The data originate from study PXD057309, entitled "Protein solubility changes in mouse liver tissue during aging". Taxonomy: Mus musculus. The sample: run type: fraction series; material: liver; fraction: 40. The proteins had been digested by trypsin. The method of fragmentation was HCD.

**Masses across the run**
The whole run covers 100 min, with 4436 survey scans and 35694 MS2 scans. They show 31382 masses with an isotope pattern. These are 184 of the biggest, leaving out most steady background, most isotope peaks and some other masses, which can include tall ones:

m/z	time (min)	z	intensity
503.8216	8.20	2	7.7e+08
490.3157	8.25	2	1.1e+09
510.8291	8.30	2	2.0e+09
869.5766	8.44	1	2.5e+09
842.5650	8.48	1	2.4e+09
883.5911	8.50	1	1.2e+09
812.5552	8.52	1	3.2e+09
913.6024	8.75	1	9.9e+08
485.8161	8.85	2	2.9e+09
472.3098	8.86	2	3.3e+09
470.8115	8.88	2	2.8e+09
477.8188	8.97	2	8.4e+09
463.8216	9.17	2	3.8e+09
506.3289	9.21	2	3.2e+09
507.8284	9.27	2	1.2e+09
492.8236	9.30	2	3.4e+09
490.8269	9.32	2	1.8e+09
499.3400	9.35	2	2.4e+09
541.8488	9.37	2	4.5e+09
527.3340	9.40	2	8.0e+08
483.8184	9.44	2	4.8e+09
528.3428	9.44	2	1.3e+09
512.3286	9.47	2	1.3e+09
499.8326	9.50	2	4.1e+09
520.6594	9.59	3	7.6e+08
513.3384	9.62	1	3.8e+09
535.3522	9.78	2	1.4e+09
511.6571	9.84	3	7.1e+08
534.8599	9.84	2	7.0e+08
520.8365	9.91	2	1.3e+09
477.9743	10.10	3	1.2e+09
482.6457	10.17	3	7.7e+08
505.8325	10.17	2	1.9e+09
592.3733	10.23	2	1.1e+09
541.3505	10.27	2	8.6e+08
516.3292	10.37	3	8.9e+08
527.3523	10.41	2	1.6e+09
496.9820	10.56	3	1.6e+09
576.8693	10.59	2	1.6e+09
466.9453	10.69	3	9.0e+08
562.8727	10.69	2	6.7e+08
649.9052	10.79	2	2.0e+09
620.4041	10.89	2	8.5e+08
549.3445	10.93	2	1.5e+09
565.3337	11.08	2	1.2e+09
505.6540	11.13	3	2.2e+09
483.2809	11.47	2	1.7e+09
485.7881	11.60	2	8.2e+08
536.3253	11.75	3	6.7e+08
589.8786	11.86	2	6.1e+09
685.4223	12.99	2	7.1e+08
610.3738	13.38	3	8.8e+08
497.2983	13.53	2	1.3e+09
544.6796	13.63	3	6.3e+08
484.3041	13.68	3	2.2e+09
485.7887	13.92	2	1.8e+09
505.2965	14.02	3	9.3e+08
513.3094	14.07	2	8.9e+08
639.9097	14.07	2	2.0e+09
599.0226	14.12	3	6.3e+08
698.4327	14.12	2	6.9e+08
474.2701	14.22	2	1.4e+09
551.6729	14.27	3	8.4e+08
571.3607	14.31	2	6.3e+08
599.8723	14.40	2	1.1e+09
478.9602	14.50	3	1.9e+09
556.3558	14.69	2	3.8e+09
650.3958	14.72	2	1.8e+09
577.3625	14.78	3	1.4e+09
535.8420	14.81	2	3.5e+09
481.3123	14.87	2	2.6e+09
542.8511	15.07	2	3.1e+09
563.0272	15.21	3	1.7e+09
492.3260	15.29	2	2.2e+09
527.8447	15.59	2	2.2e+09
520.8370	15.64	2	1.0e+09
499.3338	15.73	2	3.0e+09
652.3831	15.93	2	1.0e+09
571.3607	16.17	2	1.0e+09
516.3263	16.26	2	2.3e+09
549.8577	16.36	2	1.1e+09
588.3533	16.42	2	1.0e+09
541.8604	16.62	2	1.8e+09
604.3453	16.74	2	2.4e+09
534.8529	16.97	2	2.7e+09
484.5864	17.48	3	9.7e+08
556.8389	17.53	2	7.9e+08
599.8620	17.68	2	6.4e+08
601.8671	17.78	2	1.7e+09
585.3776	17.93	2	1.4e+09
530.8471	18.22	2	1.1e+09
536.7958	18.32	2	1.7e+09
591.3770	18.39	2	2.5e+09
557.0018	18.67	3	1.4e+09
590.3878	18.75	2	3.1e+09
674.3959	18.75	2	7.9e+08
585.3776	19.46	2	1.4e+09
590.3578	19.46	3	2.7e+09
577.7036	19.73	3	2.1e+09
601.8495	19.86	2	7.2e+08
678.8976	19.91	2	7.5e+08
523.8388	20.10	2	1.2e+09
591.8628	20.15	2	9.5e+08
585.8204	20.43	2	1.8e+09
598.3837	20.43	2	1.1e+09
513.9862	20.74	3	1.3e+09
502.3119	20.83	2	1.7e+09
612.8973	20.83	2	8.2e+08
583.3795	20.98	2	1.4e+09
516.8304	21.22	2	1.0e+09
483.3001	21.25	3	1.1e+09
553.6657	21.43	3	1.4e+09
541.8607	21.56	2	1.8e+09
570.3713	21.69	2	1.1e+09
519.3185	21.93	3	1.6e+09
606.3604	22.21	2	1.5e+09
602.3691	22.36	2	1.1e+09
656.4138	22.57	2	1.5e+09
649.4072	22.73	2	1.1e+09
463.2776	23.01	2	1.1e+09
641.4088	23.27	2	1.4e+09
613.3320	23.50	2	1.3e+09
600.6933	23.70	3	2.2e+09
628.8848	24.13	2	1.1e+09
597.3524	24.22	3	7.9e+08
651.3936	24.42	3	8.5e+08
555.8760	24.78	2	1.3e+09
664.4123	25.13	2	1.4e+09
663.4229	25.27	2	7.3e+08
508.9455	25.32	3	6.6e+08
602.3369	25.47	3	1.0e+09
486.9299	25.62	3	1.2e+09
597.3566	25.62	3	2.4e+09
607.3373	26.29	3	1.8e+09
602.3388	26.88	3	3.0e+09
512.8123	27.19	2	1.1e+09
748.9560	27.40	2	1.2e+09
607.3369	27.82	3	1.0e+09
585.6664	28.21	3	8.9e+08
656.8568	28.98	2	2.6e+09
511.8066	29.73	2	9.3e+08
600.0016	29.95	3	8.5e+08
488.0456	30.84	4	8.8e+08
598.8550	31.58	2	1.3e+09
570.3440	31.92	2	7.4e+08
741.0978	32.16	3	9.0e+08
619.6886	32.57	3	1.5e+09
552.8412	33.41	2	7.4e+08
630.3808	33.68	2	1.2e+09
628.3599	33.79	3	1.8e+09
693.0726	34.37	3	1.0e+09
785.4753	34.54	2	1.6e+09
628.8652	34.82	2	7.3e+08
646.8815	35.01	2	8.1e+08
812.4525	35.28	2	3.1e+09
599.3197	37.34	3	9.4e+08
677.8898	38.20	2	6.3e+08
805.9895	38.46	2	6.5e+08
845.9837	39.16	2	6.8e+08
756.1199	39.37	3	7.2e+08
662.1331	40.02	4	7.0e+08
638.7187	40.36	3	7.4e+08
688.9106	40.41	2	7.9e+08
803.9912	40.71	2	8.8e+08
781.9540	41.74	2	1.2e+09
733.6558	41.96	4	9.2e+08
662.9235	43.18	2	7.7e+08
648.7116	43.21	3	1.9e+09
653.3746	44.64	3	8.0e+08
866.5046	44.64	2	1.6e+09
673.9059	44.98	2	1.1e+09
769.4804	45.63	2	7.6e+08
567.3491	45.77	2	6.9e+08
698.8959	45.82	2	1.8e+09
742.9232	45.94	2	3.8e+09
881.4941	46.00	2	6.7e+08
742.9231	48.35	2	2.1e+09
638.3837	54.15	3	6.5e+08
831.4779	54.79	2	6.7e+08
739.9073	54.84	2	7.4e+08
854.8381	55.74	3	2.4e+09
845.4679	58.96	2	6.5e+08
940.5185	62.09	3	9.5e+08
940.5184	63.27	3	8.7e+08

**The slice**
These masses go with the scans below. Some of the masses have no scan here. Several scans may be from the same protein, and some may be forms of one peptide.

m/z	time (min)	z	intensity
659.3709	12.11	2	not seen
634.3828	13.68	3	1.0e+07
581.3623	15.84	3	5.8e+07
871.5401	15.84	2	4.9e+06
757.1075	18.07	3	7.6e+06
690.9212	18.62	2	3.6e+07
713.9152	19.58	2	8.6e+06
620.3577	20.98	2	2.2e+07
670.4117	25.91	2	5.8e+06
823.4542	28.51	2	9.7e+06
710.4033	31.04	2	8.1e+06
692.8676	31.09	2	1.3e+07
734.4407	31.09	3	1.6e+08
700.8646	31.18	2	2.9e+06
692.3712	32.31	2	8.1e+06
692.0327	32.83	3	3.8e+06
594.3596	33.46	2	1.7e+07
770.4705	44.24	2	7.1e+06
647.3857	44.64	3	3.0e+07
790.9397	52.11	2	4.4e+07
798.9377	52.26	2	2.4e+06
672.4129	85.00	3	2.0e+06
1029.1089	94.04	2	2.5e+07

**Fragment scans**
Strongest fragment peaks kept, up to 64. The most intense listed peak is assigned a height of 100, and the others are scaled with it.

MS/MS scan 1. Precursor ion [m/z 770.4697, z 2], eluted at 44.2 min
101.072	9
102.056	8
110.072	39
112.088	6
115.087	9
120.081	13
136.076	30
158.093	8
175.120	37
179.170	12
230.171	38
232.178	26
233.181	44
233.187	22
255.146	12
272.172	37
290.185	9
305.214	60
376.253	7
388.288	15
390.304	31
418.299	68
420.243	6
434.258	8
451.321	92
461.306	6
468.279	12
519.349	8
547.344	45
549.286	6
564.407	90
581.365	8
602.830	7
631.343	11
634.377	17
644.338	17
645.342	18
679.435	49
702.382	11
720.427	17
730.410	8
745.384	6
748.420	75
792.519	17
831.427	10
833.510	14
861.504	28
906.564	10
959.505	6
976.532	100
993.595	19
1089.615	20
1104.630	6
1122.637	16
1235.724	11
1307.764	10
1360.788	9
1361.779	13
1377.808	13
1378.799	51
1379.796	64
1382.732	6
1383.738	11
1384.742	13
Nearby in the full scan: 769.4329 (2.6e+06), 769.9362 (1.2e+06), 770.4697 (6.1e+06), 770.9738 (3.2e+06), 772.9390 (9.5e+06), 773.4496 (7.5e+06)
Peaks accounted for: {"imm E": 102.056, "cleaved tag": 305.214, "a1+": 390.304, "b1+": 418.299, "y1+": 451.321, "a2+": 519.349, "b2+": 547.344, "y2+": 564.407, "b3+": 634.377, "y3+": 679.435, "a4+": 720.427, "b4-H2O+": 730.410, "b4+": 748.420, "y4+": 792.519, "a5+": 833.510, "b5+": 861.504, "y5+": 906.564, "b6-NH3+": 959.505, "b6+": 976.532, "y6+": 993.595, "b7+": 1089.615, "y7-H2O+": 1104.630, "y7+": 1122.637}
Sequence: [+304.2071]-LESNIDLK[+304.2071]
Reliability: 99%
Alternative assignments: nothing close
From: ATPase family AAA domain-containing protein 2 (Atad2, Q8CDM1)

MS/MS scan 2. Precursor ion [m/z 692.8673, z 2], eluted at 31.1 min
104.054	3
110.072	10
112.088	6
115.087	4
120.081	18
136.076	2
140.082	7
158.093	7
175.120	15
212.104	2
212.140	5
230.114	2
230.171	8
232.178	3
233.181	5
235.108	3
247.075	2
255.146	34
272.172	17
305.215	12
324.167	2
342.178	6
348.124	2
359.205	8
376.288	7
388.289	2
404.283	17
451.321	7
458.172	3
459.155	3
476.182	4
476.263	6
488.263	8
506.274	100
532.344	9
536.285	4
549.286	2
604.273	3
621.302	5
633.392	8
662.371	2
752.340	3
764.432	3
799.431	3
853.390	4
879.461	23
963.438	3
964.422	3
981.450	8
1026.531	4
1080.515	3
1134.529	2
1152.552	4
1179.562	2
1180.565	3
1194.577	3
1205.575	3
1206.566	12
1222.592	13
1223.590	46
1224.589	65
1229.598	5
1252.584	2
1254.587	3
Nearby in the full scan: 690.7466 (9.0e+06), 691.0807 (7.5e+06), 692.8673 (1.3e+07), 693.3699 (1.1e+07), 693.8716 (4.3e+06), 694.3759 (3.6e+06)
Peaks accounted for: {"imm M": 104.054, "imm R-NH3": 112.088, "imm F": 120.081, "y1-NH3+": 158.093, "y1+": 175.120, "internal QT-H2O": 212.104, "internal QT": 230.114, "internal FS": 235.108, "internal MD": 247.075, "y2-NH3+": 255.146, "y2+": 272.172, "cleaved tag": 305.215, "y3-NH3+": 342.178, "internal TMD": 348.124, "y3+": 359.205, "a1+": 376.288, "b1+": 404.283, "internal QTMD": 476.182, "y4-H2O+": 488.263, "y4+": 506.274, "b2+": 532.344, "y5-NH3+": 604.273, "y5+": 621.302, "b3+": 633.392, "y6+": 752.340, "b4+": 764.432, "y7+": 853.390, "b5+": 879.461, "y8-H2O+": 963.438, "y8-NH3+": 964.422, "y8+": 981.450, "b6+": 1026.531}
Sequence: [+304.2071]-VQTMDFSPR
Reliability: 99%
Alternative assignments: nothing close
From: U3 small nucleolar RNA-associated protein 18 homolog (Utp18, Q5SSI6)

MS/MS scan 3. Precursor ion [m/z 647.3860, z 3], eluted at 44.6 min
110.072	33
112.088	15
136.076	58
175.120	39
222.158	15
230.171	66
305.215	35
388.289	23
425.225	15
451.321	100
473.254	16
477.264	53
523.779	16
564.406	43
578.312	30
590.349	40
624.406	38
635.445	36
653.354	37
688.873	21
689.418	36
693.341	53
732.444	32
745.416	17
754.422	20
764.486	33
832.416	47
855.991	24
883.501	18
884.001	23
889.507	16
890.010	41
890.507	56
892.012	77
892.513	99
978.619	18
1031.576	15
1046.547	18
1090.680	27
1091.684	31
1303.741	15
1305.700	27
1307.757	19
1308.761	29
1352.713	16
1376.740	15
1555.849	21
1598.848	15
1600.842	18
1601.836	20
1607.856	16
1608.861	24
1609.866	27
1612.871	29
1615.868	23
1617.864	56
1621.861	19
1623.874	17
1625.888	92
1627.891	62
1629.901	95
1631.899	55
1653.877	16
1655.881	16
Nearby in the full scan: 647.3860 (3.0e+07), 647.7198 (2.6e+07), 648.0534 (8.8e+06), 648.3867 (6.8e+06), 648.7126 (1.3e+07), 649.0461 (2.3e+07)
Peaks accounted for: {"imm R-NH3": 112.088, "cleaved tag": 305.215, "b5++": 425.225, "y1+": 451.321, "b6-NH3++": 473.254, "b2+": 477.264, "b7-NH3++": 523.779, "y2+": 564.406, "b3+": 578.312, "y8++": 624.406, "y3+": 635.445, "b9++": 653.354, "b10++": 688.873, "b4+": 693.341, "y10++": 732.444, "b11++": 745.416, "y4+": 764.486, "b5-NH3+": 832.416, "y6+": 978.619, "b7-NH3+": 1046.547, "b9+": 1305.700, "b10+": 1376.740}
Sequence: [+304.2071]-GDTDRLTLEALK[+304.2071]
Reliability: 99%
Alternative assignments: nothing close
From: Arpin (Arpin, Q9D0A3)

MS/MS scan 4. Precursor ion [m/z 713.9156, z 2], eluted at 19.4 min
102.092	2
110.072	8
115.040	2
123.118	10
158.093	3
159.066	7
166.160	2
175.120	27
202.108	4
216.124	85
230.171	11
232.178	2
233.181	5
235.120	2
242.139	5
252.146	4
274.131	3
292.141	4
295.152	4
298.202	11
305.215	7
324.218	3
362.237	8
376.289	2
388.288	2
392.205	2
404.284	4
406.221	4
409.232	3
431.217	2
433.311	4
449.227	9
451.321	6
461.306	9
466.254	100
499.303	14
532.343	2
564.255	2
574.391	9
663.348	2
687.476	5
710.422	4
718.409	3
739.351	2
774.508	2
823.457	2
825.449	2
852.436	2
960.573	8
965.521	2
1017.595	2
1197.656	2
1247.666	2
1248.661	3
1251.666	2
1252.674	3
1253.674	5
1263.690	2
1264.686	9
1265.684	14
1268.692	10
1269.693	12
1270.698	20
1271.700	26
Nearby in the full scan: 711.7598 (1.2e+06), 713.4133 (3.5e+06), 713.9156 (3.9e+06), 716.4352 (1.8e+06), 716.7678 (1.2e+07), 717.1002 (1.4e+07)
Peaks accounted for: {"imm H": 110.072, "y1-NH3+": 158.093, "y1+": 175.120, "internal GPH": 292.141, "y2-NH3+": 295.152, "cleaved tag": 305.215, "b1+": 362.237, "y3-NH3+": 392.205, "y3+": 409.232, "a2+": 433.311, "y4-NH3+": 449.227, "b2+": 461.306, "y4+": 466.254, "y5-NH3+": 564.255, "b3+": 574.391, "b4+": 687.476, "y7+": 739.351, "b5+": 774.508, "y8+": 852.436, "b7+": 960.573, "y9+": 965.521, "b8+": 1017.595}
Sequence: [+304.2071]-GVLLSADGPHR isolated at M+1
Reliability: 90%
Alternative assignments: nothing close
From: Ethanolamine-phosphate phospho-lyase (Etnppl, Q8BWU8)

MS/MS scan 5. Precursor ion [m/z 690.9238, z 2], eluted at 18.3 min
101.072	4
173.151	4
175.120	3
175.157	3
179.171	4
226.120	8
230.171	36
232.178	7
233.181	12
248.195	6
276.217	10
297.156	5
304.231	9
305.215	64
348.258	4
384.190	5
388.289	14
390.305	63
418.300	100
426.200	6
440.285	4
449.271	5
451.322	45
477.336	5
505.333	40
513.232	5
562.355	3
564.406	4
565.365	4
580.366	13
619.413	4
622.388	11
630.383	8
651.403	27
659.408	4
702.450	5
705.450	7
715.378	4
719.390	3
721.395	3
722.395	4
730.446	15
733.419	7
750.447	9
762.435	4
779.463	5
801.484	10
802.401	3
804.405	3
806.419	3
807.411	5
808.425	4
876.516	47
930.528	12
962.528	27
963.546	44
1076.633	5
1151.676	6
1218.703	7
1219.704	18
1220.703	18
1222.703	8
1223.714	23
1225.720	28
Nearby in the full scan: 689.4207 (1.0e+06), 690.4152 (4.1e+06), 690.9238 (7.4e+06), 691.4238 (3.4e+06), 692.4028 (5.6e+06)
Peaks accounted for: {"imm Q": 101.072, "internal PQ": 226.120, "internal PQA": 297.156, "cleaved tag": 305.215, "internal SPQA": 384.190, "a1+": 390.305, "b1+": 418.300, "internal PQAE": 426.200, "y1+": 451.322, "a2+": 477.336, "b2+": 505.333, "y2-H2O+": 562.355, "y2+": 580.366, "y3+": 651.403, "a4+": 702.450, "b4+": 730.446, "y4-NH3+": 762.435, "y4+": 779.463, "b5+": 801.484, "y5+": 876.516, "b6+": 930.528, "y6+": 963.546}
Sequence: [+304.2071]-ISPQAEK[+304.2071]
Reliability: 99%
Alternative assignments: nothing close
From: Lecithin retinol acyltransferase (Lrat, Q9JI60)
Apparently also in the isolation window: [+304.2071]-LPDQGNK[+304.2071]/2 at m/z 690.41, with y2+ 565.365, y3+ 622.388, b3+ 630.383, y4+ 750.447, y6+ 962.528

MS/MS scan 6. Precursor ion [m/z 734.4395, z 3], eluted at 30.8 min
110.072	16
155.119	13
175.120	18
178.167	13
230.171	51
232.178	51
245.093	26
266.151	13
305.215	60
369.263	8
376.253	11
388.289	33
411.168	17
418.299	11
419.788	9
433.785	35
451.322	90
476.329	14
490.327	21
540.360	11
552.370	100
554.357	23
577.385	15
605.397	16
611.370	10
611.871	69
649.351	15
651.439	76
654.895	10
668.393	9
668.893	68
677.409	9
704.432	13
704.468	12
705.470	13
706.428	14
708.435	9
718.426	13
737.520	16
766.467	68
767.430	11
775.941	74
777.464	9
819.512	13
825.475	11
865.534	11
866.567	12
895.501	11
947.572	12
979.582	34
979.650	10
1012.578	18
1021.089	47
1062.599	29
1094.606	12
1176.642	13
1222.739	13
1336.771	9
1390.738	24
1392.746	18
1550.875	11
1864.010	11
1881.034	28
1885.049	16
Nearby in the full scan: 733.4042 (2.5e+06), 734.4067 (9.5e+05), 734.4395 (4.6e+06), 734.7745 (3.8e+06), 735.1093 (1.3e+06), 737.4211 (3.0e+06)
Peaks accounted for: {"cleaved tag": 305.215, "b1++": 369.263, "b2++": 433.785, "y1+": 451.322, "b3++": 490.327, "y2+": 552.370, "b4++": 554.357, "b5++": 611.871, "y3+": 651.439, "b6++": 668.893, "b7++": 718.426, "b1+": 737.520, "y4+": 766.467, "b8-NH3++": 767.430, "b8++": 775.941, "b9++": 825.475, "y5+": 865.534, "b2+": 866.567, "y6+": 979.582, "b3+": 979.650, "y7+": 1094.606, "b5+": 1222.739, "b6+": 1336.771, "b8+": 1550.875}
Sequence: [+304.2071]-K[+304.2071]ELQDNVDVTK[+304.2071]
Reliability: 99%
Alternative assignments: nothing close
From: Solute carrier organic anion transporter family member 1A1 (Slco1a1, Q9QXZ6)

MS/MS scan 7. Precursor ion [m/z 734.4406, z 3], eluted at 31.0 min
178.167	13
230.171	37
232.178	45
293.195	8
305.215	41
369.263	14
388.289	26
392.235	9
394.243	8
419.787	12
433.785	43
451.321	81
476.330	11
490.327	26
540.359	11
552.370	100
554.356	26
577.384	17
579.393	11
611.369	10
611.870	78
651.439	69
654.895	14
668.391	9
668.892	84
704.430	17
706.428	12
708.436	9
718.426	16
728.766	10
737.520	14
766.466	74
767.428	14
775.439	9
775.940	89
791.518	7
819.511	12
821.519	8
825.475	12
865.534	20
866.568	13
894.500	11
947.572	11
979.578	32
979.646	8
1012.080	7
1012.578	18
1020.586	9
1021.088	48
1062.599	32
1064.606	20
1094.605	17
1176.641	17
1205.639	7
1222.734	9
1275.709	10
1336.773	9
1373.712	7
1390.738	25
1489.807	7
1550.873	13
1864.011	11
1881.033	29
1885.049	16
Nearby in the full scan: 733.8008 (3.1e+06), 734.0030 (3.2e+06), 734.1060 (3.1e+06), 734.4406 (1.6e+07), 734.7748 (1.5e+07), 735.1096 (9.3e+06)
Same precursor as scan 6 and at about the same time. Recurring here: scan 6's b9++, y1+, y2+, y3+, y4+, y5+, y6+ and y7+.
Peaks accounted for: {"cleaved tag": 305.215, "b1++": 369.263, "b2++": 433.785, "y1+": 451.321, "b3++": 490.327, "y2+": 552.370, "b4++": 554.356, "b5++": 611.870, "y3+": 651.439, "b6++": 668.892, "b7++": 718.426, "p-NH3+++": 728.766, "b1+": 737.520, "y4+": 766.466, "b8-NH3++": 767.428, "b8++": 775.940, "b9++": 825.475, "y5+": 865.534, "b2+": 866.568, "y6+": 979.578, "b3+": 979.646, "y7+": 1094.605, "y8-NH3+": 1205.639, "b5+": 1222.734, "b6+": 1336.773, "b8+": 1550.873}
Sequence: [+304.2071]-K[+304.2071]ELQDNVDVTK[+304.2071]
Reliability: 99%
Alternative assignments: nothing close
From: Solute carrier organic anion transporter family member 1A1 (Slco1a1, Q9QXZ6)

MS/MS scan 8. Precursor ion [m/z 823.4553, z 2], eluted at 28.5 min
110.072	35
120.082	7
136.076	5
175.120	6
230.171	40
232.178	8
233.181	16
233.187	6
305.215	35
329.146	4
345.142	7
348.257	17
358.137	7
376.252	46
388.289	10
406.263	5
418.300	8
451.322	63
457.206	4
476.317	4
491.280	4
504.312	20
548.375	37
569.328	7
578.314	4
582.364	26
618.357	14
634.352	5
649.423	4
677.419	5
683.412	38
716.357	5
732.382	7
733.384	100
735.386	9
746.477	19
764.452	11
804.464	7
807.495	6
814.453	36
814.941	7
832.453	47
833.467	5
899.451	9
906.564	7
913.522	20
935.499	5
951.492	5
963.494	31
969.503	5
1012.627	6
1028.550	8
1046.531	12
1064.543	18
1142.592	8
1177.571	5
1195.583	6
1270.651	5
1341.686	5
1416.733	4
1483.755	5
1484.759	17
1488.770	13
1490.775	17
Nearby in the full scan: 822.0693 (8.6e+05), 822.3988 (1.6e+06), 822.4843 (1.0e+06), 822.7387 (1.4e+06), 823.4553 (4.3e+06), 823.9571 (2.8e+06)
Peaks accounted for: {"cleaved tag": 305.215, "internal NDV": 329.146, "a1+": 348.257, "internal QND": 358.137, "b1+": 376.252, "y1+": 451.322, "internal QNDV": 457.206, "a2+": 476.317, "b2+": 504.312, "y2+": 582.364, "b3+": 618.357, "y3+": 683.412, "b4-NH3+": 716.357, "b4+": 733.384, "y4+": 814.453, "p-NH3++": 814.941, "b5+": 832.453, "y5+": 913.522, "a6+": 935.499, "b6+": 963.494, "y6+": 1028.550, "b7-H2O+": 1046.531, "b7+": 1064.543, "y7+": 1142.592, "b8-H2O+": 1177.571, "b8+": 1195.583, "y8+": 1270.651}
Sequence: [+304.2071]-AQNDVMTMK[+304.2071]
Reliability: 99%
Alternative assignments: nothing close
From: B-cell receptor-associated protein 29 (Bcap29, Q61334)

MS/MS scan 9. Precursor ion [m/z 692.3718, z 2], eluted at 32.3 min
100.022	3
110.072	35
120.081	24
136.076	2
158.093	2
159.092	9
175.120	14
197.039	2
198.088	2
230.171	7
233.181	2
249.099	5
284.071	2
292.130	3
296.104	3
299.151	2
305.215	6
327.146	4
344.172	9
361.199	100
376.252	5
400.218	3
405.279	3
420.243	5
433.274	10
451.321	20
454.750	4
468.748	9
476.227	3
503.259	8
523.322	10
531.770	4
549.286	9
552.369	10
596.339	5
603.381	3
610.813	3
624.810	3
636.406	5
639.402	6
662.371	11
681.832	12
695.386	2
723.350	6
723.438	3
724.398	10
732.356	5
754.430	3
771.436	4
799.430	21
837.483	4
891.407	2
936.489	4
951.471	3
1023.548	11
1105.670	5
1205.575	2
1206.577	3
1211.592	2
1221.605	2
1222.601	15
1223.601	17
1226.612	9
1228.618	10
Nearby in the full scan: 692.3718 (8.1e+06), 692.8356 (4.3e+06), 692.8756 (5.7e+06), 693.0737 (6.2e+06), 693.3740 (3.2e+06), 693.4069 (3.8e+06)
Peaks accounted for: {"imm Y": 136.076, "y1-NH3+": 158.093, "imm W": 159.092, "y1+": 175.120, "cleaved tag": 305.215, "y2-NH3+": 344.172, "y2+": 361.199, "a1+": 405.279, "b1+": 433.274, "y3+": 476.227, "b2+": 596.339, "b3+": 724.398, "b4+": 837.483, "y7+": 951.471, "b6+": 1023.548}
Sequence: [+304.2071]-QYQLADWR
Reliability: 99%
Alternative assignments: nothing close
From: Exosome complex component 10 (Exosc10, P56960)

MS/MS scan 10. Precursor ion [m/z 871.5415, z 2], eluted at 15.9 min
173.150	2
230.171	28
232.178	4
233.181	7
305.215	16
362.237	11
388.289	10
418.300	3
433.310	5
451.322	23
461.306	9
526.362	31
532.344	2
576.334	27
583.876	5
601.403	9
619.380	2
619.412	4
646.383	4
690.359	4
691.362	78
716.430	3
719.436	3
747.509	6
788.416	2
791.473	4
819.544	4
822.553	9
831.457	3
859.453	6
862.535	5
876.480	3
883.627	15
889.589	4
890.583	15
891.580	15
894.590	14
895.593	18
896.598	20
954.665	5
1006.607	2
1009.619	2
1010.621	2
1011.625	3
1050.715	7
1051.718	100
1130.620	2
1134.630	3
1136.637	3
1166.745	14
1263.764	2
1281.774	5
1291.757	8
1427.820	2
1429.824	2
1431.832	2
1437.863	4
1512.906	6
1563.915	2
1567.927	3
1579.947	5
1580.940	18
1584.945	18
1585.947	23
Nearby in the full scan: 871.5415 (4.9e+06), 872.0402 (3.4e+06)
Peaks accounted for: {"cleaved tag": 305.215, "b1+": 362.237, "a2+": 433.310, "y1+": 451.322, "b2+": 461.306, "y4++": 526.362, "b3+": 576.334, "y5++": 583.876, "internal PAK[+304.2071]": 601.403, "b7++": 646.383, "b4+": 691.362, "internal DPAK[+304.2071]": 716.430, "b5+": 788.416, "a6+": 831.457, "b6+": 859.453, "p-H2O++": 862.535, "y2+": 883.627, "y3+": 954.665, "y4+": 1051.718, "y5+": 1166.745, "y6-H2O+": 1263.764, "y6+": 1281.774, "b7+": 1291.757}
Sequence: [+304.2071]-GVDDPAK[+304.2071]K[+304.2071]
Reliability: 99%
Alternative assignments: nothing close
From: Carboxylesterase 1C (Ces1c, P23953)

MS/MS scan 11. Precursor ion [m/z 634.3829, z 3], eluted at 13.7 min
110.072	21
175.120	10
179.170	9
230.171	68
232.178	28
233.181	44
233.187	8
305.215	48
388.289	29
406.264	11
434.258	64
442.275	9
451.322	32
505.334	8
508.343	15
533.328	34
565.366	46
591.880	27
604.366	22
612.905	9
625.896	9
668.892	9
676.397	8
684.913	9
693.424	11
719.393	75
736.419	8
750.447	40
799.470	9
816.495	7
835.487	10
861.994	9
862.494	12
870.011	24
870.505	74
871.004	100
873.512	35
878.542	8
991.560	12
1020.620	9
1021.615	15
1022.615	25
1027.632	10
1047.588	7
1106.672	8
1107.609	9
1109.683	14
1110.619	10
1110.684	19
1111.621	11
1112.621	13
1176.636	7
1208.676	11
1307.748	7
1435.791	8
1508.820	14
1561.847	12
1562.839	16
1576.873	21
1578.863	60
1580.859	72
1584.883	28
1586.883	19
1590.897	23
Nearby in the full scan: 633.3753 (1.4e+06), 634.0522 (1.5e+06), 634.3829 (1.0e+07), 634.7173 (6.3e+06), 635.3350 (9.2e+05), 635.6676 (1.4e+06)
Peaks accounted for: {"cleaved tag": 305.215, "a1+": 406.264, "b1+": 434.258, "y1+": 451.322, "a2+": 505.334, "y2+": 508.343, "b2+": 533.328, "y3+": 565.366, "y6++": 591.880, "b3+": 604.366, "b7++": 668.892, "y4-NH3+": 676.397, "y8++": 684.913, "y4+": 693.424, "b4+": 719.393, "y5+": 750.447}
Sequence: [+304.2071]-EVADK[+304.2071]GQGGK[+304.2071]
Reliability: 99%
Alternative assignments: nothing close
From: Phosphoprotein associated with glycosphingolipid-enriched microdomains 1 (Pag1, Q3U1F9)

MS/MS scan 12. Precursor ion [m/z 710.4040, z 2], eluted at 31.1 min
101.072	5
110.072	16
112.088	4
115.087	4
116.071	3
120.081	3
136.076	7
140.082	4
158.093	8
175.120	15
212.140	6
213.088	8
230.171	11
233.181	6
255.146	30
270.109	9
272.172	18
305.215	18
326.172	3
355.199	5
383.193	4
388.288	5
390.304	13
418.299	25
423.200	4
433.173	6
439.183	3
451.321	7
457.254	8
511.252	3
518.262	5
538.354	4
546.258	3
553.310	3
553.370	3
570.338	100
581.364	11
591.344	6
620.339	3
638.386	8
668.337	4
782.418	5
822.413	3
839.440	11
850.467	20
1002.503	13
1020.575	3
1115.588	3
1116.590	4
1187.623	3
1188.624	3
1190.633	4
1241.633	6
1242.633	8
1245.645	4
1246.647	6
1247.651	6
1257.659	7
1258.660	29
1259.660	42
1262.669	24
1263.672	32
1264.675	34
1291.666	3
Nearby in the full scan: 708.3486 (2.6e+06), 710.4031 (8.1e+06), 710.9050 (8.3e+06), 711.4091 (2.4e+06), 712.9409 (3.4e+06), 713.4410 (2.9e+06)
Peaks accounted for: {"imm Q": 101.072, "imm R-NH3": 112.088, "imm Y": 136.076, "y1-NH3+": 158.093, "y1+": 175.120, "internal PD": 213.088, "y2-NH3+": 255.146, "internal GPD": 270.109, "y2+": 272.172, "cleaved tag": 305.215, "internal PDI": 326.172, "internal GPDI": 383.193, "a1+": 390.304, "b1+": 418.299, "internal YGPD": 433.173, "y4+": 457.254, "internal PDIGQ": 511.252, "y5-NH3+": 553.310, "a2+": 553.370, "y5+": 570.338, "b2+": 581.364, "b3+": 638.386, "y6-NH3+": 668.337, "y7+": 782.418, "y8-NH3+": 822.413, "y8+": 839.440, "b5+": 850.467, "y9+": 1002.503, "b7+": 1020.575}
Sequence: [+304.2071]-LYGPDIGQPR
Reliability: 99%
Alternative assignments: nothing close
From: Heparanase (Hpse, Q6YGZ1)

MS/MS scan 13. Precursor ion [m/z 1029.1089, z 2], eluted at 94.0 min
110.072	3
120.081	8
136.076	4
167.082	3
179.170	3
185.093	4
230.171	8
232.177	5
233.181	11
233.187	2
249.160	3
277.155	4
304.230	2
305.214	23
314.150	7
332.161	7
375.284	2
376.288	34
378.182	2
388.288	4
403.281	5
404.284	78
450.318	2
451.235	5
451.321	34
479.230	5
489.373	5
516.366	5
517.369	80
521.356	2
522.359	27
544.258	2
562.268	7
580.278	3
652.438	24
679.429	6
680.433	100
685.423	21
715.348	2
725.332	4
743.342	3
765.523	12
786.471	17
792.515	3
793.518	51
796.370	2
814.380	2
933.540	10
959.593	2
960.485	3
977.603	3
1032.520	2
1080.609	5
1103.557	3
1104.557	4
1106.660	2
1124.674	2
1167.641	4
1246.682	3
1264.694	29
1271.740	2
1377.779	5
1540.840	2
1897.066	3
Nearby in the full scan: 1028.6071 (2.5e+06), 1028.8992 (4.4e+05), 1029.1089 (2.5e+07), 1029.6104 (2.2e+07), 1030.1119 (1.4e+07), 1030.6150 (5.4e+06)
Peaks accounted for: {"imm F": 120.081, "imm Y": 136.076, "internal PS-H2O": 167.082, "internal PS": 185.093, "internal LY-CO": 249.160, "internal LY": 277.155, "cleaved tag": 305.214, "internal PSF-H2O": 314.150, "internal PSF": 332.161, "a1+": 376.288, "b1+": 404.284, "y1+": 451.321, "internal PSFF": 479.230, "a2+": 489.373, "b2+": 517.369, "y2+": 522.359, "internal PSFFT": 580.278, "a3+": 652.438, "b3+": 680.433, "y3+": 685.423, "internal PSFFTY": 743.342, "a4+": 765.523, "y4+": 786.471, "b4+": 793.518, "y5+": 933.540, "b6-H2O+": 959.593, "b6+": 977.603, "y6+": 1080.609, "b7-H2O+": 1106.660, "b7+": 1124.674, "y7+": 1167.641, "y8-H2O+": 1246.682, "y8+": 1264.694, "b8+": 1271.740, "y9+": 1377.779, "y10+": 1540.840}
Sequence: [+304.2071]-VLYLPSFFTYAK[+304.2071]
Reliability: 99%
Alternative assignments: nothing close
From: Mitochondrial carrier homolog 1 (Mtch1, Q791T5)

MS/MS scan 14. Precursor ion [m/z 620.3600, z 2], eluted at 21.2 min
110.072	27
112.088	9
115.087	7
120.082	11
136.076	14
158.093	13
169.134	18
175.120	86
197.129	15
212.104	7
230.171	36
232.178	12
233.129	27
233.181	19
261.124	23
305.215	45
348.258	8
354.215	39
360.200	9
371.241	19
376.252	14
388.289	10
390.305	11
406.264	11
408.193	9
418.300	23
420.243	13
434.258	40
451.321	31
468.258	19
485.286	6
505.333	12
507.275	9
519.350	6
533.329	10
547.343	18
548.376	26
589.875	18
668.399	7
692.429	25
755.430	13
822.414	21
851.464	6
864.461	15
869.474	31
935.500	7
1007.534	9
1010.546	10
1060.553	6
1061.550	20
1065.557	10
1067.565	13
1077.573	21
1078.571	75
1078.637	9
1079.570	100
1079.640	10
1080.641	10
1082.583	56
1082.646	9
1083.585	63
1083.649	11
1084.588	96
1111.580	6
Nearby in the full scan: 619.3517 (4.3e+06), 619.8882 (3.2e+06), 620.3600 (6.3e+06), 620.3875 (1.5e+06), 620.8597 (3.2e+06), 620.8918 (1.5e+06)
Peaks accounted for: {"imm R-NH3": 112.088, "imm Y": 136.076, "y1-NH3+": 158.093, "y1+": 175.120, "cleaved tag": 305.215, "y3-NH3+": 354.215, "y3+": 371.241, "a1+": 390.305, "b1+": 418.300, "y4-NH3+": 468.258, "y4+": 485.286, "b2+": 505.333, "b3+": 668.399, "b4+": 755.430, "y7+": 822.414, "b5-H2O+": 851.464, "b5+": 869.474}
Sequence: [+304.2071]-ISYSNPVR
Reliability: 99%
Alternative assignments: nothing close
From: Ubiquitin-like modifier-activating enzyme ATG7 (Atg7, Q9D906)

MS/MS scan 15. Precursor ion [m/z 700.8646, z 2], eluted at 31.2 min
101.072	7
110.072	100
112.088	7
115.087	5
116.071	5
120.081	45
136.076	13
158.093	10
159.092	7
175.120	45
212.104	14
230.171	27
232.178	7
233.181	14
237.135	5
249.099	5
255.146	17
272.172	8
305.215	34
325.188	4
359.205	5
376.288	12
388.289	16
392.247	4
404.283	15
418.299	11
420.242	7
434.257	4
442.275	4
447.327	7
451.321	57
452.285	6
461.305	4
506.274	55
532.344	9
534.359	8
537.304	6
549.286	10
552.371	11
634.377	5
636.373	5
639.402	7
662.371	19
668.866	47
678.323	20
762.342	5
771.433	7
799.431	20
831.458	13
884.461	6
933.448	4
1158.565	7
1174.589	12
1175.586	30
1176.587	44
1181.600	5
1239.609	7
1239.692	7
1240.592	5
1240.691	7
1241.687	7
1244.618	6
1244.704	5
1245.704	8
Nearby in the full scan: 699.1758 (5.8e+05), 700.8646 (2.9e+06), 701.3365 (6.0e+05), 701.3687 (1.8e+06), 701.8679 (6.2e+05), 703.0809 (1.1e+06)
Against scan 2, this peptide measures about 15.99 Da heavier. Recurring here: scan 2's b1+, b2+, y1+, y2+, y3+ and y4+.
Peaks accounted for: {"imm Q": 101.072, "imm R-NH3": 112.088, "imm F": 120.081, "y1-NH3+": 158.093, "y1+": 175.120, "y2-NH3+": 255.146, "y2+": 272.172, "cleaved tag": 305.215, "y3+": 359.205, "a1+": 376.288, "b1+": 404.283, "y4+": 506.274, "b2+": 532.344, "p-CH4SO++": 668.866, "b5-CH4SO+": 831.458, "y8-CH4SO+": 933.448}
Sequence: [+304.2071]-VQTM[+15.9949]DFSPR
Reliability: 99%
Alternative assignments: nothing close
From: U3 small nucleolar RNA-associated protein 18 homolog (Utp18, Q5SSI6)

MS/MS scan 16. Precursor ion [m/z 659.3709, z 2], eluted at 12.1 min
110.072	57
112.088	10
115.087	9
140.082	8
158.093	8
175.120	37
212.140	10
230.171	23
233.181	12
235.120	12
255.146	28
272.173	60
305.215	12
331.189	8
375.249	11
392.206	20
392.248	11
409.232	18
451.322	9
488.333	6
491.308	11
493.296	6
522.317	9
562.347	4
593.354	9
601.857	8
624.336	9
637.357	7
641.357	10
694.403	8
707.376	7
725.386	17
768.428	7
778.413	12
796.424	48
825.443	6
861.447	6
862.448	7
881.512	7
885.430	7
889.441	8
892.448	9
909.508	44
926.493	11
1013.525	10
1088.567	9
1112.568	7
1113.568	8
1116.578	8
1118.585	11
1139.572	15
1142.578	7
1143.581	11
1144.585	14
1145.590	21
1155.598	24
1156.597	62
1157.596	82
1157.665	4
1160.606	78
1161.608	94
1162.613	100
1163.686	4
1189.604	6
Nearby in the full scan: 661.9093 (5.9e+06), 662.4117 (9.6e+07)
Peaks accounted for: {"imm H": 110.072, "imm R-NH3": 112.088, "y1-NH3+": 158.093, "y1+": 175.120, "y2-NH3+": 255.146, "y2+": 272.173, "cleaved tag": 305.215, "y3-NH3+": 392.206, "b1+": 392.248, "y3+": 409.232, "b2+": 493.296, "y4+": 522.317, "y5+": 593.354, "b3+": 624.336, "y6+": 694.403, "b4-H2O+": 707.376, "b4+": 725.386, "a5+": 768.428, "b5-H2O+": 778.413, "b5+": 796.424, "y7+": 825.443, "a6+": 881.512, "b6+": 909.508, "y8+": 926.493}
Sequence: [+304.2071]-STMTALHPR
Reliability: 99%
Alternative assignments: nothing close
From: Epididymis-specific alpha-mannosidase (Man2b2, O54782)

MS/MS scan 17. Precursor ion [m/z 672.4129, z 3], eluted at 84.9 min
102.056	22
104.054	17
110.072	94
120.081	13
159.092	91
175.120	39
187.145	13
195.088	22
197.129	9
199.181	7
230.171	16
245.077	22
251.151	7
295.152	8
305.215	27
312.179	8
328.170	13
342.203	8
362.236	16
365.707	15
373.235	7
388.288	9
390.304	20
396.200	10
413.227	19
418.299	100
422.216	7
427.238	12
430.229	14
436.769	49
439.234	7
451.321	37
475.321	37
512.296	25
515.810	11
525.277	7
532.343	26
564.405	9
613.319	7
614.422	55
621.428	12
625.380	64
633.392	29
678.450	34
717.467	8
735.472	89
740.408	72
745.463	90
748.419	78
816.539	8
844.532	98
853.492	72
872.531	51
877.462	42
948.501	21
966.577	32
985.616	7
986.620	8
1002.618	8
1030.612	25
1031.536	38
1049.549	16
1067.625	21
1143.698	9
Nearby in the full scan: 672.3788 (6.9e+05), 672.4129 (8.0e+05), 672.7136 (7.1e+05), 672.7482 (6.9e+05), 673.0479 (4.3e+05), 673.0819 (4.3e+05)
Peaks accounted for: {"imm M": 104.054, "imm H": 110.072, "imm W": 159.092, "internal HG": 195.088, "internal PV": 197.129, "internal IH": 251.151, "cleaved tag": 305.215, "internal PVM": 328.170, "a1+": 390.304, "b1+": 418.299, "internal PVMV": 427.238, "y6++": 436.769, "y1+": 451.321, "y2+": 564.405, "internal PVMVW": 613.319, "b3+": 614.422, "y3+": 621.428, "y4+": 678.450, "a4+": 717.467, "y5+": 735.472, "b4+": 745.463, "a5+": 816.539, "b5+": 844.532, "y6+": 872.531, "y7+": 985.616, "y7+ M+1": 986.620, "a6+": 1002.618, "b6+": 1030.612, "b7+": 1143.698}
Sequence: [+304.2071]-LPVMVWIHGGGLK[+304.2071]
Reliability: 99%
Alternative assignments: nothing close
From: Carboxylesterase 1F (Ces1f, Q91WU0)
Apparently also in the isolation window: [+304.2071]-GIGTDEATIIDIVTHR/3 at m/z 672.38, with y1+ 175.120, y2+ 312.179, y3+ 413.227, b2+ 475.321, y4+ 512.296, b3+ 532.343, y5+ 625.380, b4+ 633.392, y6+ 740.408, b5+ 748.419, y7+ 853.492, b6+ 877.462, b7+ 948.501, y8+ 966.577, b8+ 1049.549, y9+ 1067.625

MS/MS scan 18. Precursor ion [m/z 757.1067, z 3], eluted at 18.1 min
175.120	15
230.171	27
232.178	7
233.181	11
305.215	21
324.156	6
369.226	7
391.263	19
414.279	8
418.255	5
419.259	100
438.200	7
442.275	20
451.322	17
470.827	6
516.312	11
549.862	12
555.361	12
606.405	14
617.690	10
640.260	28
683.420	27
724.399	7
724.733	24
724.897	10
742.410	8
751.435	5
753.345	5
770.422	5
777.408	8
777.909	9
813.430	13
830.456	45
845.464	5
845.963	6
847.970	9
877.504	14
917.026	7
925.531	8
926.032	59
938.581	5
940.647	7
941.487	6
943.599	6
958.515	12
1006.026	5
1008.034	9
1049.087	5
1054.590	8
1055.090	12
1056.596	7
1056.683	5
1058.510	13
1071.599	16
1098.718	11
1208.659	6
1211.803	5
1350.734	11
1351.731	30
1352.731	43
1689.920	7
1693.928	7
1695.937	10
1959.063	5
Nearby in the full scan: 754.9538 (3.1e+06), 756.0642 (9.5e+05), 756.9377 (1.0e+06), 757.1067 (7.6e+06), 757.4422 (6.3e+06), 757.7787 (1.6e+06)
Peaks accounted for: {"cleaved tag": 305.215, "internal PPE": 324.156, "a1+": 391.263, "b1+": 419.259, "internal PPEN": 438.200, "y1+": 451.322, "y3++": 470.827, "b2+": 516.312, "y5++": 549.862, "y6++": 606.405, "y12+++": 617.690, "internal PPENSD": 640.260, "b4-H2O+": 724.399, "b4+": 742.410, "p-NH3+++": 751.435, "y11++": 877.504, "y12-H2O++": 917.026, "y12++": 926.032, "y3+": 940.647, "b7+": 1058.510, "y5+": 1098.718, "y6+": 1211.803}
Sequence: [+304.2071]-NPPENSDIGTGK[+304.2071]K[+304.2071]
Reliability: 99%
Alternative assignments: nothing close
From: Eukaryotic translation initiation factor 5 (Eif5, P59325)

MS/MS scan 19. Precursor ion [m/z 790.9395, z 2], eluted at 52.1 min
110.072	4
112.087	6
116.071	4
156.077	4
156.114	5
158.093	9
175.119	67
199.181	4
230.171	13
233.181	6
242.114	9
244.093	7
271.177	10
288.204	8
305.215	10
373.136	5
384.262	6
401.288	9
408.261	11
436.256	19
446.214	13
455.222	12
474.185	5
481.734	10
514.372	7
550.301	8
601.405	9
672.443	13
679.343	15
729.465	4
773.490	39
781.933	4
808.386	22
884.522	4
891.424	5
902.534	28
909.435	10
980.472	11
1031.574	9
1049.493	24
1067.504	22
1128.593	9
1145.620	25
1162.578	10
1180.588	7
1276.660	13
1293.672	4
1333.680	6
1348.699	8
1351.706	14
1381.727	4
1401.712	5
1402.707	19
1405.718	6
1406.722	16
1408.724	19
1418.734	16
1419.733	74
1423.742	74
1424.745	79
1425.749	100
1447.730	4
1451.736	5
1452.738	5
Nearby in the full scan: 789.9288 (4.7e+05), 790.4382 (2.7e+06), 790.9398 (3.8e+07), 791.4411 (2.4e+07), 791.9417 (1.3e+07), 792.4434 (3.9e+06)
Peaks accounted for: {"imm R-NH3": 112.087, "y1-NH3+": 158.093, "y1+": 175.119, "internal NE": 244.093, "y2-NH3+": 271.177, "y2+": 288.204, "cleaved tag": 305.215, "internal NEE": 373.136, "y3-NH3+": 384.262, "y3+": 401.288, "a1+": 408.261, "b1+": 436.256, "internal NEET": 474.185, "y4+": 514.372, "b2+": 550.301, "y5+": 601.405, "y6+": 672.443, "b3+": 679.343, "y7+": 773.490, "p-H2O++": 781.933, "b4+": 808.386, "y8-H2O+": 884.522, "b5-H2O+": 891.424, "y8+": 902.534, "b5+": 909.435, "b6+": 980.472, "y9+": 1031.574, "b7-H2O+": 1049.493, "b7+": 1067.504, "y10-NH3+": 1128.593, "y10+": 1145.620, "b8-H2O+": 1162.578, "b8+": 1180.588, "b9+": 1293.672}
Sequence: [+304.2071]-MNEETASLLLR
Reliability: 99%
Alternative assignments: nothing close
From: Carboxylesterase 1C (Ces1c, P23953)

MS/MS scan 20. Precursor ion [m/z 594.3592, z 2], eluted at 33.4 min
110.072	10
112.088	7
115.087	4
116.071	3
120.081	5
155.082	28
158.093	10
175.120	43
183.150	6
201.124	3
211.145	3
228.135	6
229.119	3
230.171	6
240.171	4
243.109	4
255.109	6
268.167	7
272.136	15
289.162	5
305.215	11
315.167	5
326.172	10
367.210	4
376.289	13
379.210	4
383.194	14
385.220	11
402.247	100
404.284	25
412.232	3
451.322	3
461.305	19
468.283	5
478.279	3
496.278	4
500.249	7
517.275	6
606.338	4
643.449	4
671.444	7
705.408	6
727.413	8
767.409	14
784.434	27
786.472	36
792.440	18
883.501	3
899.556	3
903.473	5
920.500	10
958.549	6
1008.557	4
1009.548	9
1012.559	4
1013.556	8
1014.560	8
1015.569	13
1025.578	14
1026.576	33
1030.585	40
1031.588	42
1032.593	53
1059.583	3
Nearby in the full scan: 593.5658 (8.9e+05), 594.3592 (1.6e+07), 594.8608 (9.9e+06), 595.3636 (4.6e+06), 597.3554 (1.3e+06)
Peaks accounted for: {"imm R-NH3": 112.088, "internal GP": 155.082, "y1-NH3+": 158.093, "y1+": 175.120, "internal PL-CO": 183.150, "internal LD-CO": 201.124, "internal PL": 211.145, "internal LN": 228.135, "internal LD": 229.119, "internal GPL": 268.167, "y2-NH3+": 272.136, "y2+": 289.162, "cleaved tag": 305.215, "internal PLD": 326.172, "a1+": 376.289, "internal GPLD": 383.194, "y3-NH3+": 385.220, "y3+": 402.247, "b1+": 404.284, "b2+": 461.305, "y4-NH3+": 500.249, "y4+": 517.275, "a4+": 643.449, "b4+": 671.444, "y6+": 727.413, "y7-NH3+": 767.409, "y7+": 784.434, "b5+": 786.472, "b6+": 899.556}
Sequence: [+304.2071]-VGPLDLNR
Reliability: 99%
Alternative assignments: nothing close
From: Epididymis-specific alpha-mannosidase (Man2b2, O54782)

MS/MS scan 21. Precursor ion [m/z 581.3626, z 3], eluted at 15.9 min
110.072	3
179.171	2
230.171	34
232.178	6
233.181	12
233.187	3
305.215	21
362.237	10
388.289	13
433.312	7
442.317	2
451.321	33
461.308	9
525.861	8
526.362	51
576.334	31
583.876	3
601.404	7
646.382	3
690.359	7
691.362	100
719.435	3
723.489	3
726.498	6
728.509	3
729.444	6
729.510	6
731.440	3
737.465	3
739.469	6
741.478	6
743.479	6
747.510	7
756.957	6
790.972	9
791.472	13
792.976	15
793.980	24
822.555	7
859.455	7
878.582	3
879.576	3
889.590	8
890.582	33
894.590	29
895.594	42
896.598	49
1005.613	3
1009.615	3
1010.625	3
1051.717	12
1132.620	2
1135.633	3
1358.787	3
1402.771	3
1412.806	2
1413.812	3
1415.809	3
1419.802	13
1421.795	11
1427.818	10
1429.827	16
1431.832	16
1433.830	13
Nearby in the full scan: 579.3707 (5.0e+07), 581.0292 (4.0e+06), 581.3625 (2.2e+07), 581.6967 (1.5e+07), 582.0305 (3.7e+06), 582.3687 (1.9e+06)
Same neutral mass as scan 10, in a different charge state and at about the same time. The peaks in common include that scan's b3+, b4+, b6+, b7++, y1+, y4+, y4++ and y5++.
Peaks accounted for: {"cleaved tag": 305.215, "b1+": 362.237, "a2+": 433.312, "y2++": 442.317, "y1+": 451.321, "b2+": 461.308, "y4++": 526.362, "b3+": 576.334, "y5++": 583.876, "internal PAK[+304.2071]": 601.404, "b7++": 646.382, "b4+": 691.362, "b6+": 859.455, "y4+": 1051.717}
Sequence: [+304.2071]-GVDDPAK[+304.2071]K[+304.2071]
Reliability: 99%
Alternative assignments: nothing close
From: Carboxylesterase 1C (Ces1c, P23953)

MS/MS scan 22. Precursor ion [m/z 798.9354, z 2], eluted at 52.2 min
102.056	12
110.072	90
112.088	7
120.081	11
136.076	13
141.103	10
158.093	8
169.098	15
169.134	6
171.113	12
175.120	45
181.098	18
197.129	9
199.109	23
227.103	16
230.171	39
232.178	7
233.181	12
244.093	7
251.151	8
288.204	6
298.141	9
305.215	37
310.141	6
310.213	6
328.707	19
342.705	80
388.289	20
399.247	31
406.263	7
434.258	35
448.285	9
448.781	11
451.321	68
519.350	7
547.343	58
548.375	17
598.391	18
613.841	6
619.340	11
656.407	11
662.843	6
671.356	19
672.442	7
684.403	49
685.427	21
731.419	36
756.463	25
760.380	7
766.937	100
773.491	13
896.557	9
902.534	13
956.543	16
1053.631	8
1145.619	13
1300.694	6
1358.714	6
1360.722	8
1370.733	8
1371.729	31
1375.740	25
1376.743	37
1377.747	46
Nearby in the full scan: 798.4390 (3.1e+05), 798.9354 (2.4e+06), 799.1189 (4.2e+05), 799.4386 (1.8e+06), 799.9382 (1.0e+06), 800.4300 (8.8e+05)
Against scan 19, this peptide measures about 15.99 Da heavier. Shared peaks include that scan's y1+, y2+, y6+, y7+, y8+ and y10+.
Peaks accounted for: {"imm E": 102.056, "imm R-NH3": 112.088, "y1-NH3+": 158.093, "y1+": 175.120, "y2+": 288.204, "cleaved tag": 305.215, "y6+": 672.442, "y7-NH3+": 756.463, "b4-CH4SO+": 760.380, "p-CH4SO++": 766.937, "y7+": 773.491, "y8+": 902.534, "y10+": 1145.619}
Sequence: [+304.2071]-M[+15.9949]NEETASLLLR
Reliability: 90%
Alternative assignments: nothing close
From: Carboxylesterase 1C (Ces1c, P23953)
Apparently also in the isolation window: [+304.2071]-EIHLVSNEDPTVASFK[+304.2071]/3 at m/z 798.78, with y1+ 451.321, b2+ 547.343, y2+ 598.391, b3+ 684.403, y3+ 685.427, b5+ 896.557, y7+ 1053.631

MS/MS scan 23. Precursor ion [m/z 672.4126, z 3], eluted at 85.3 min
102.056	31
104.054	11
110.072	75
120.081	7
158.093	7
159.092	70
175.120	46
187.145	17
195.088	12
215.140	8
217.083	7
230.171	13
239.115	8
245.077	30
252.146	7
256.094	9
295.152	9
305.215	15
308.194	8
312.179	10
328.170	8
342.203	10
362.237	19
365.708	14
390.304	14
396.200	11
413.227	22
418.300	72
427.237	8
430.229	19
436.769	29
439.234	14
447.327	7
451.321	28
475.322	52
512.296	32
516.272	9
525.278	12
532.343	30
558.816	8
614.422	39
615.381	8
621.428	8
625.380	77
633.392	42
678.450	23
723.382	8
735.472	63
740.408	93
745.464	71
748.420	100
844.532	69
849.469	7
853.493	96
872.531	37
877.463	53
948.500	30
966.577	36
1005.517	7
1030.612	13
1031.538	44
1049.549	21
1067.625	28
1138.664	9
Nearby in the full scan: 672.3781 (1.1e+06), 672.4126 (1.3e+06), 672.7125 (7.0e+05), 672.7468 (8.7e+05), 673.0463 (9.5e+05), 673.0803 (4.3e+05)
The same precursor as scan 17 and at about the same time. Shared peaks include scan 17's b5+, b6+, y1+, y3+, y4+, y5+, y6+ and y6++.
Peaks accounted for: {"imm M": 104.054, "imm H": 110.072, "imm W": 159.092, "cleaved tag": 305.215, "internal PVM": 328.170, "a1+": 390.304, "b1+": 418.300, "internal PVMV": 427.237, "y6++": 436.769, "y1+": 451.321, "b3+": 614.422, "y3+": 621.428, "y4+": 678.450, "y5+": 735.472, "b4+": 745.464, "b5+": 844.532, "y6+": 872.531, "b6+": 1030.612}
Sequence: [+304.2071]-LPVMVWIHGGGLK[+304.2071]
Reliability: 99%
Alternative assignments: nothing close
From: Carboxylesterase 1F (Ces1f, Q91WU0)
Apparently also in the isolation window: [+304.2071]-GIGTDEATIIDIVTHR/3 at m/z 672.38, with y1+ 175.120, y2+ 312.179, y3+ 413.227, b2+ 475.322, y4+ 512.296, b3+ 532.343, y5+ 625.380, b4+ 633.392, y6+ 740.408, b5+ 748.420, y7+ 853.493, b6+ 877.463, b7+ 948.500, y8+ 966.577, b8+ 1049.549, y9+ 1067.625, y10+ 1138.664

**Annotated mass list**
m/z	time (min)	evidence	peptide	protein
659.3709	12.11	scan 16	[+304.2071]-STMTALHPR	Man2b2
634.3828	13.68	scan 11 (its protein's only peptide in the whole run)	[+304.2071]-EVADK[+304.2071]GQGGK[+304.2071]	Pag1 (rests on one peptide)
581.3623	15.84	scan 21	[+304.2071]-GVDDPAK[+304.2071]K[+304.2071]	Ces1c
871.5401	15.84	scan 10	[+304.2071]-GVDDPAK[+304.2071]K[+304.2071]	Ces1c
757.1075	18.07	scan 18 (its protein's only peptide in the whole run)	[+304.2071]-NPPENSDIGTGK[+304.2071]K[+304.2071]	Eif5 (rests on one peptide)
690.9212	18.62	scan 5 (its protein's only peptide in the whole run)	[+304.2071]-ISPQAEK[+304.2071]	Lrat (rests on one peptide)
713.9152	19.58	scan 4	[+304.2071]-GVLLSADGPHR isolated at M+1	Etnppl
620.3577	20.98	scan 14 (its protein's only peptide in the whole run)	[+304.2071]-ISYSNPVR	Atg7 (rests on one peptide)
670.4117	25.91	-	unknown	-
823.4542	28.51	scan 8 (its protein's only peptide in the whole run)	[+304.2071]-AQNDVMTMK[+304.2071]	Bcap29 (rests on one peptide)
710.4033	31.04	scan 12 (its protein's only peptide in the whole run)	[+304.2071]-LYGPDIGQPR	Hpse (rests on one peptide)
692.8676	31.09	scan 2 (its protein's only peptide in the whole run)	[+304.2071]-VQTMDFSPR	Utp18 (rests on one peptide)
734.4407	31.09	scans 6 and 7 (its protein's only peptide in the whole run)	[+304.2071]-K[+304.2071]ELQDNVDVTK[+304.2071]	Slco1a1 (rests on one peptide)
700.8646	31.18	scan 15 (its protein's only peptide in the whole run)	[+304.2071]-VQTM[+15.9949]DFSPR	Utp18 (rests on one peptide)
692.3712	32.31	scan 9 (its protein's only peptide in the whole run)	[+304.2071]-QYQLADWR	Exosc10 (rests on one peptide)
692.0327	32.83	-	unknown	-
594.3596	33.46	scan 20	[+304.2071]-VGPLDLNR	Man2b2
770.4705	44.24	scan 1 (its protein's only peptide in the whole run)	[+304.2071]-LESNIDLK[+304.2071]	Atad2 (rests on one peptide)
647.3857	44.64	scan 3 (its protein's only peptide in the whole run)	[+304.2071]-GDTDRLTLEALK[+304.2071]	Arpin (rests on one peptide)
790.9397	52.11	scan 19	[+304.2071]-MNEETASLLLR	Ces1c
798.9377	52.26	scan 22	[+304.2071]-M[+15.9949]NEETASLLLR	Ces1c
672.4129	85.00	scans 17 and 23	[+304.2071]-LPVMVWIHGGGLK[+304.2071]	Ces1f
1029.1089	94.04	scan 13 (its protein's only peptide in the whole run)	[+304.2071]-VLYLPSFFTYAK[+304.2071]	Mtch1 (rests on one peptide)

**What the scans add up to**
- Scans 10, 19, 21 and 22: 2 peptides of Carboxylesterase 1C (Ces1c, P23953). These scans cover residues 360-370 and 393-400 of its 554 residues.
- Scans 16 and 20: 2 peptides of Epididymis-specific alpha-mannosidase (Man2b2, O54782). These scans cover residues 716-723 and 839-847 of its 1018 residues.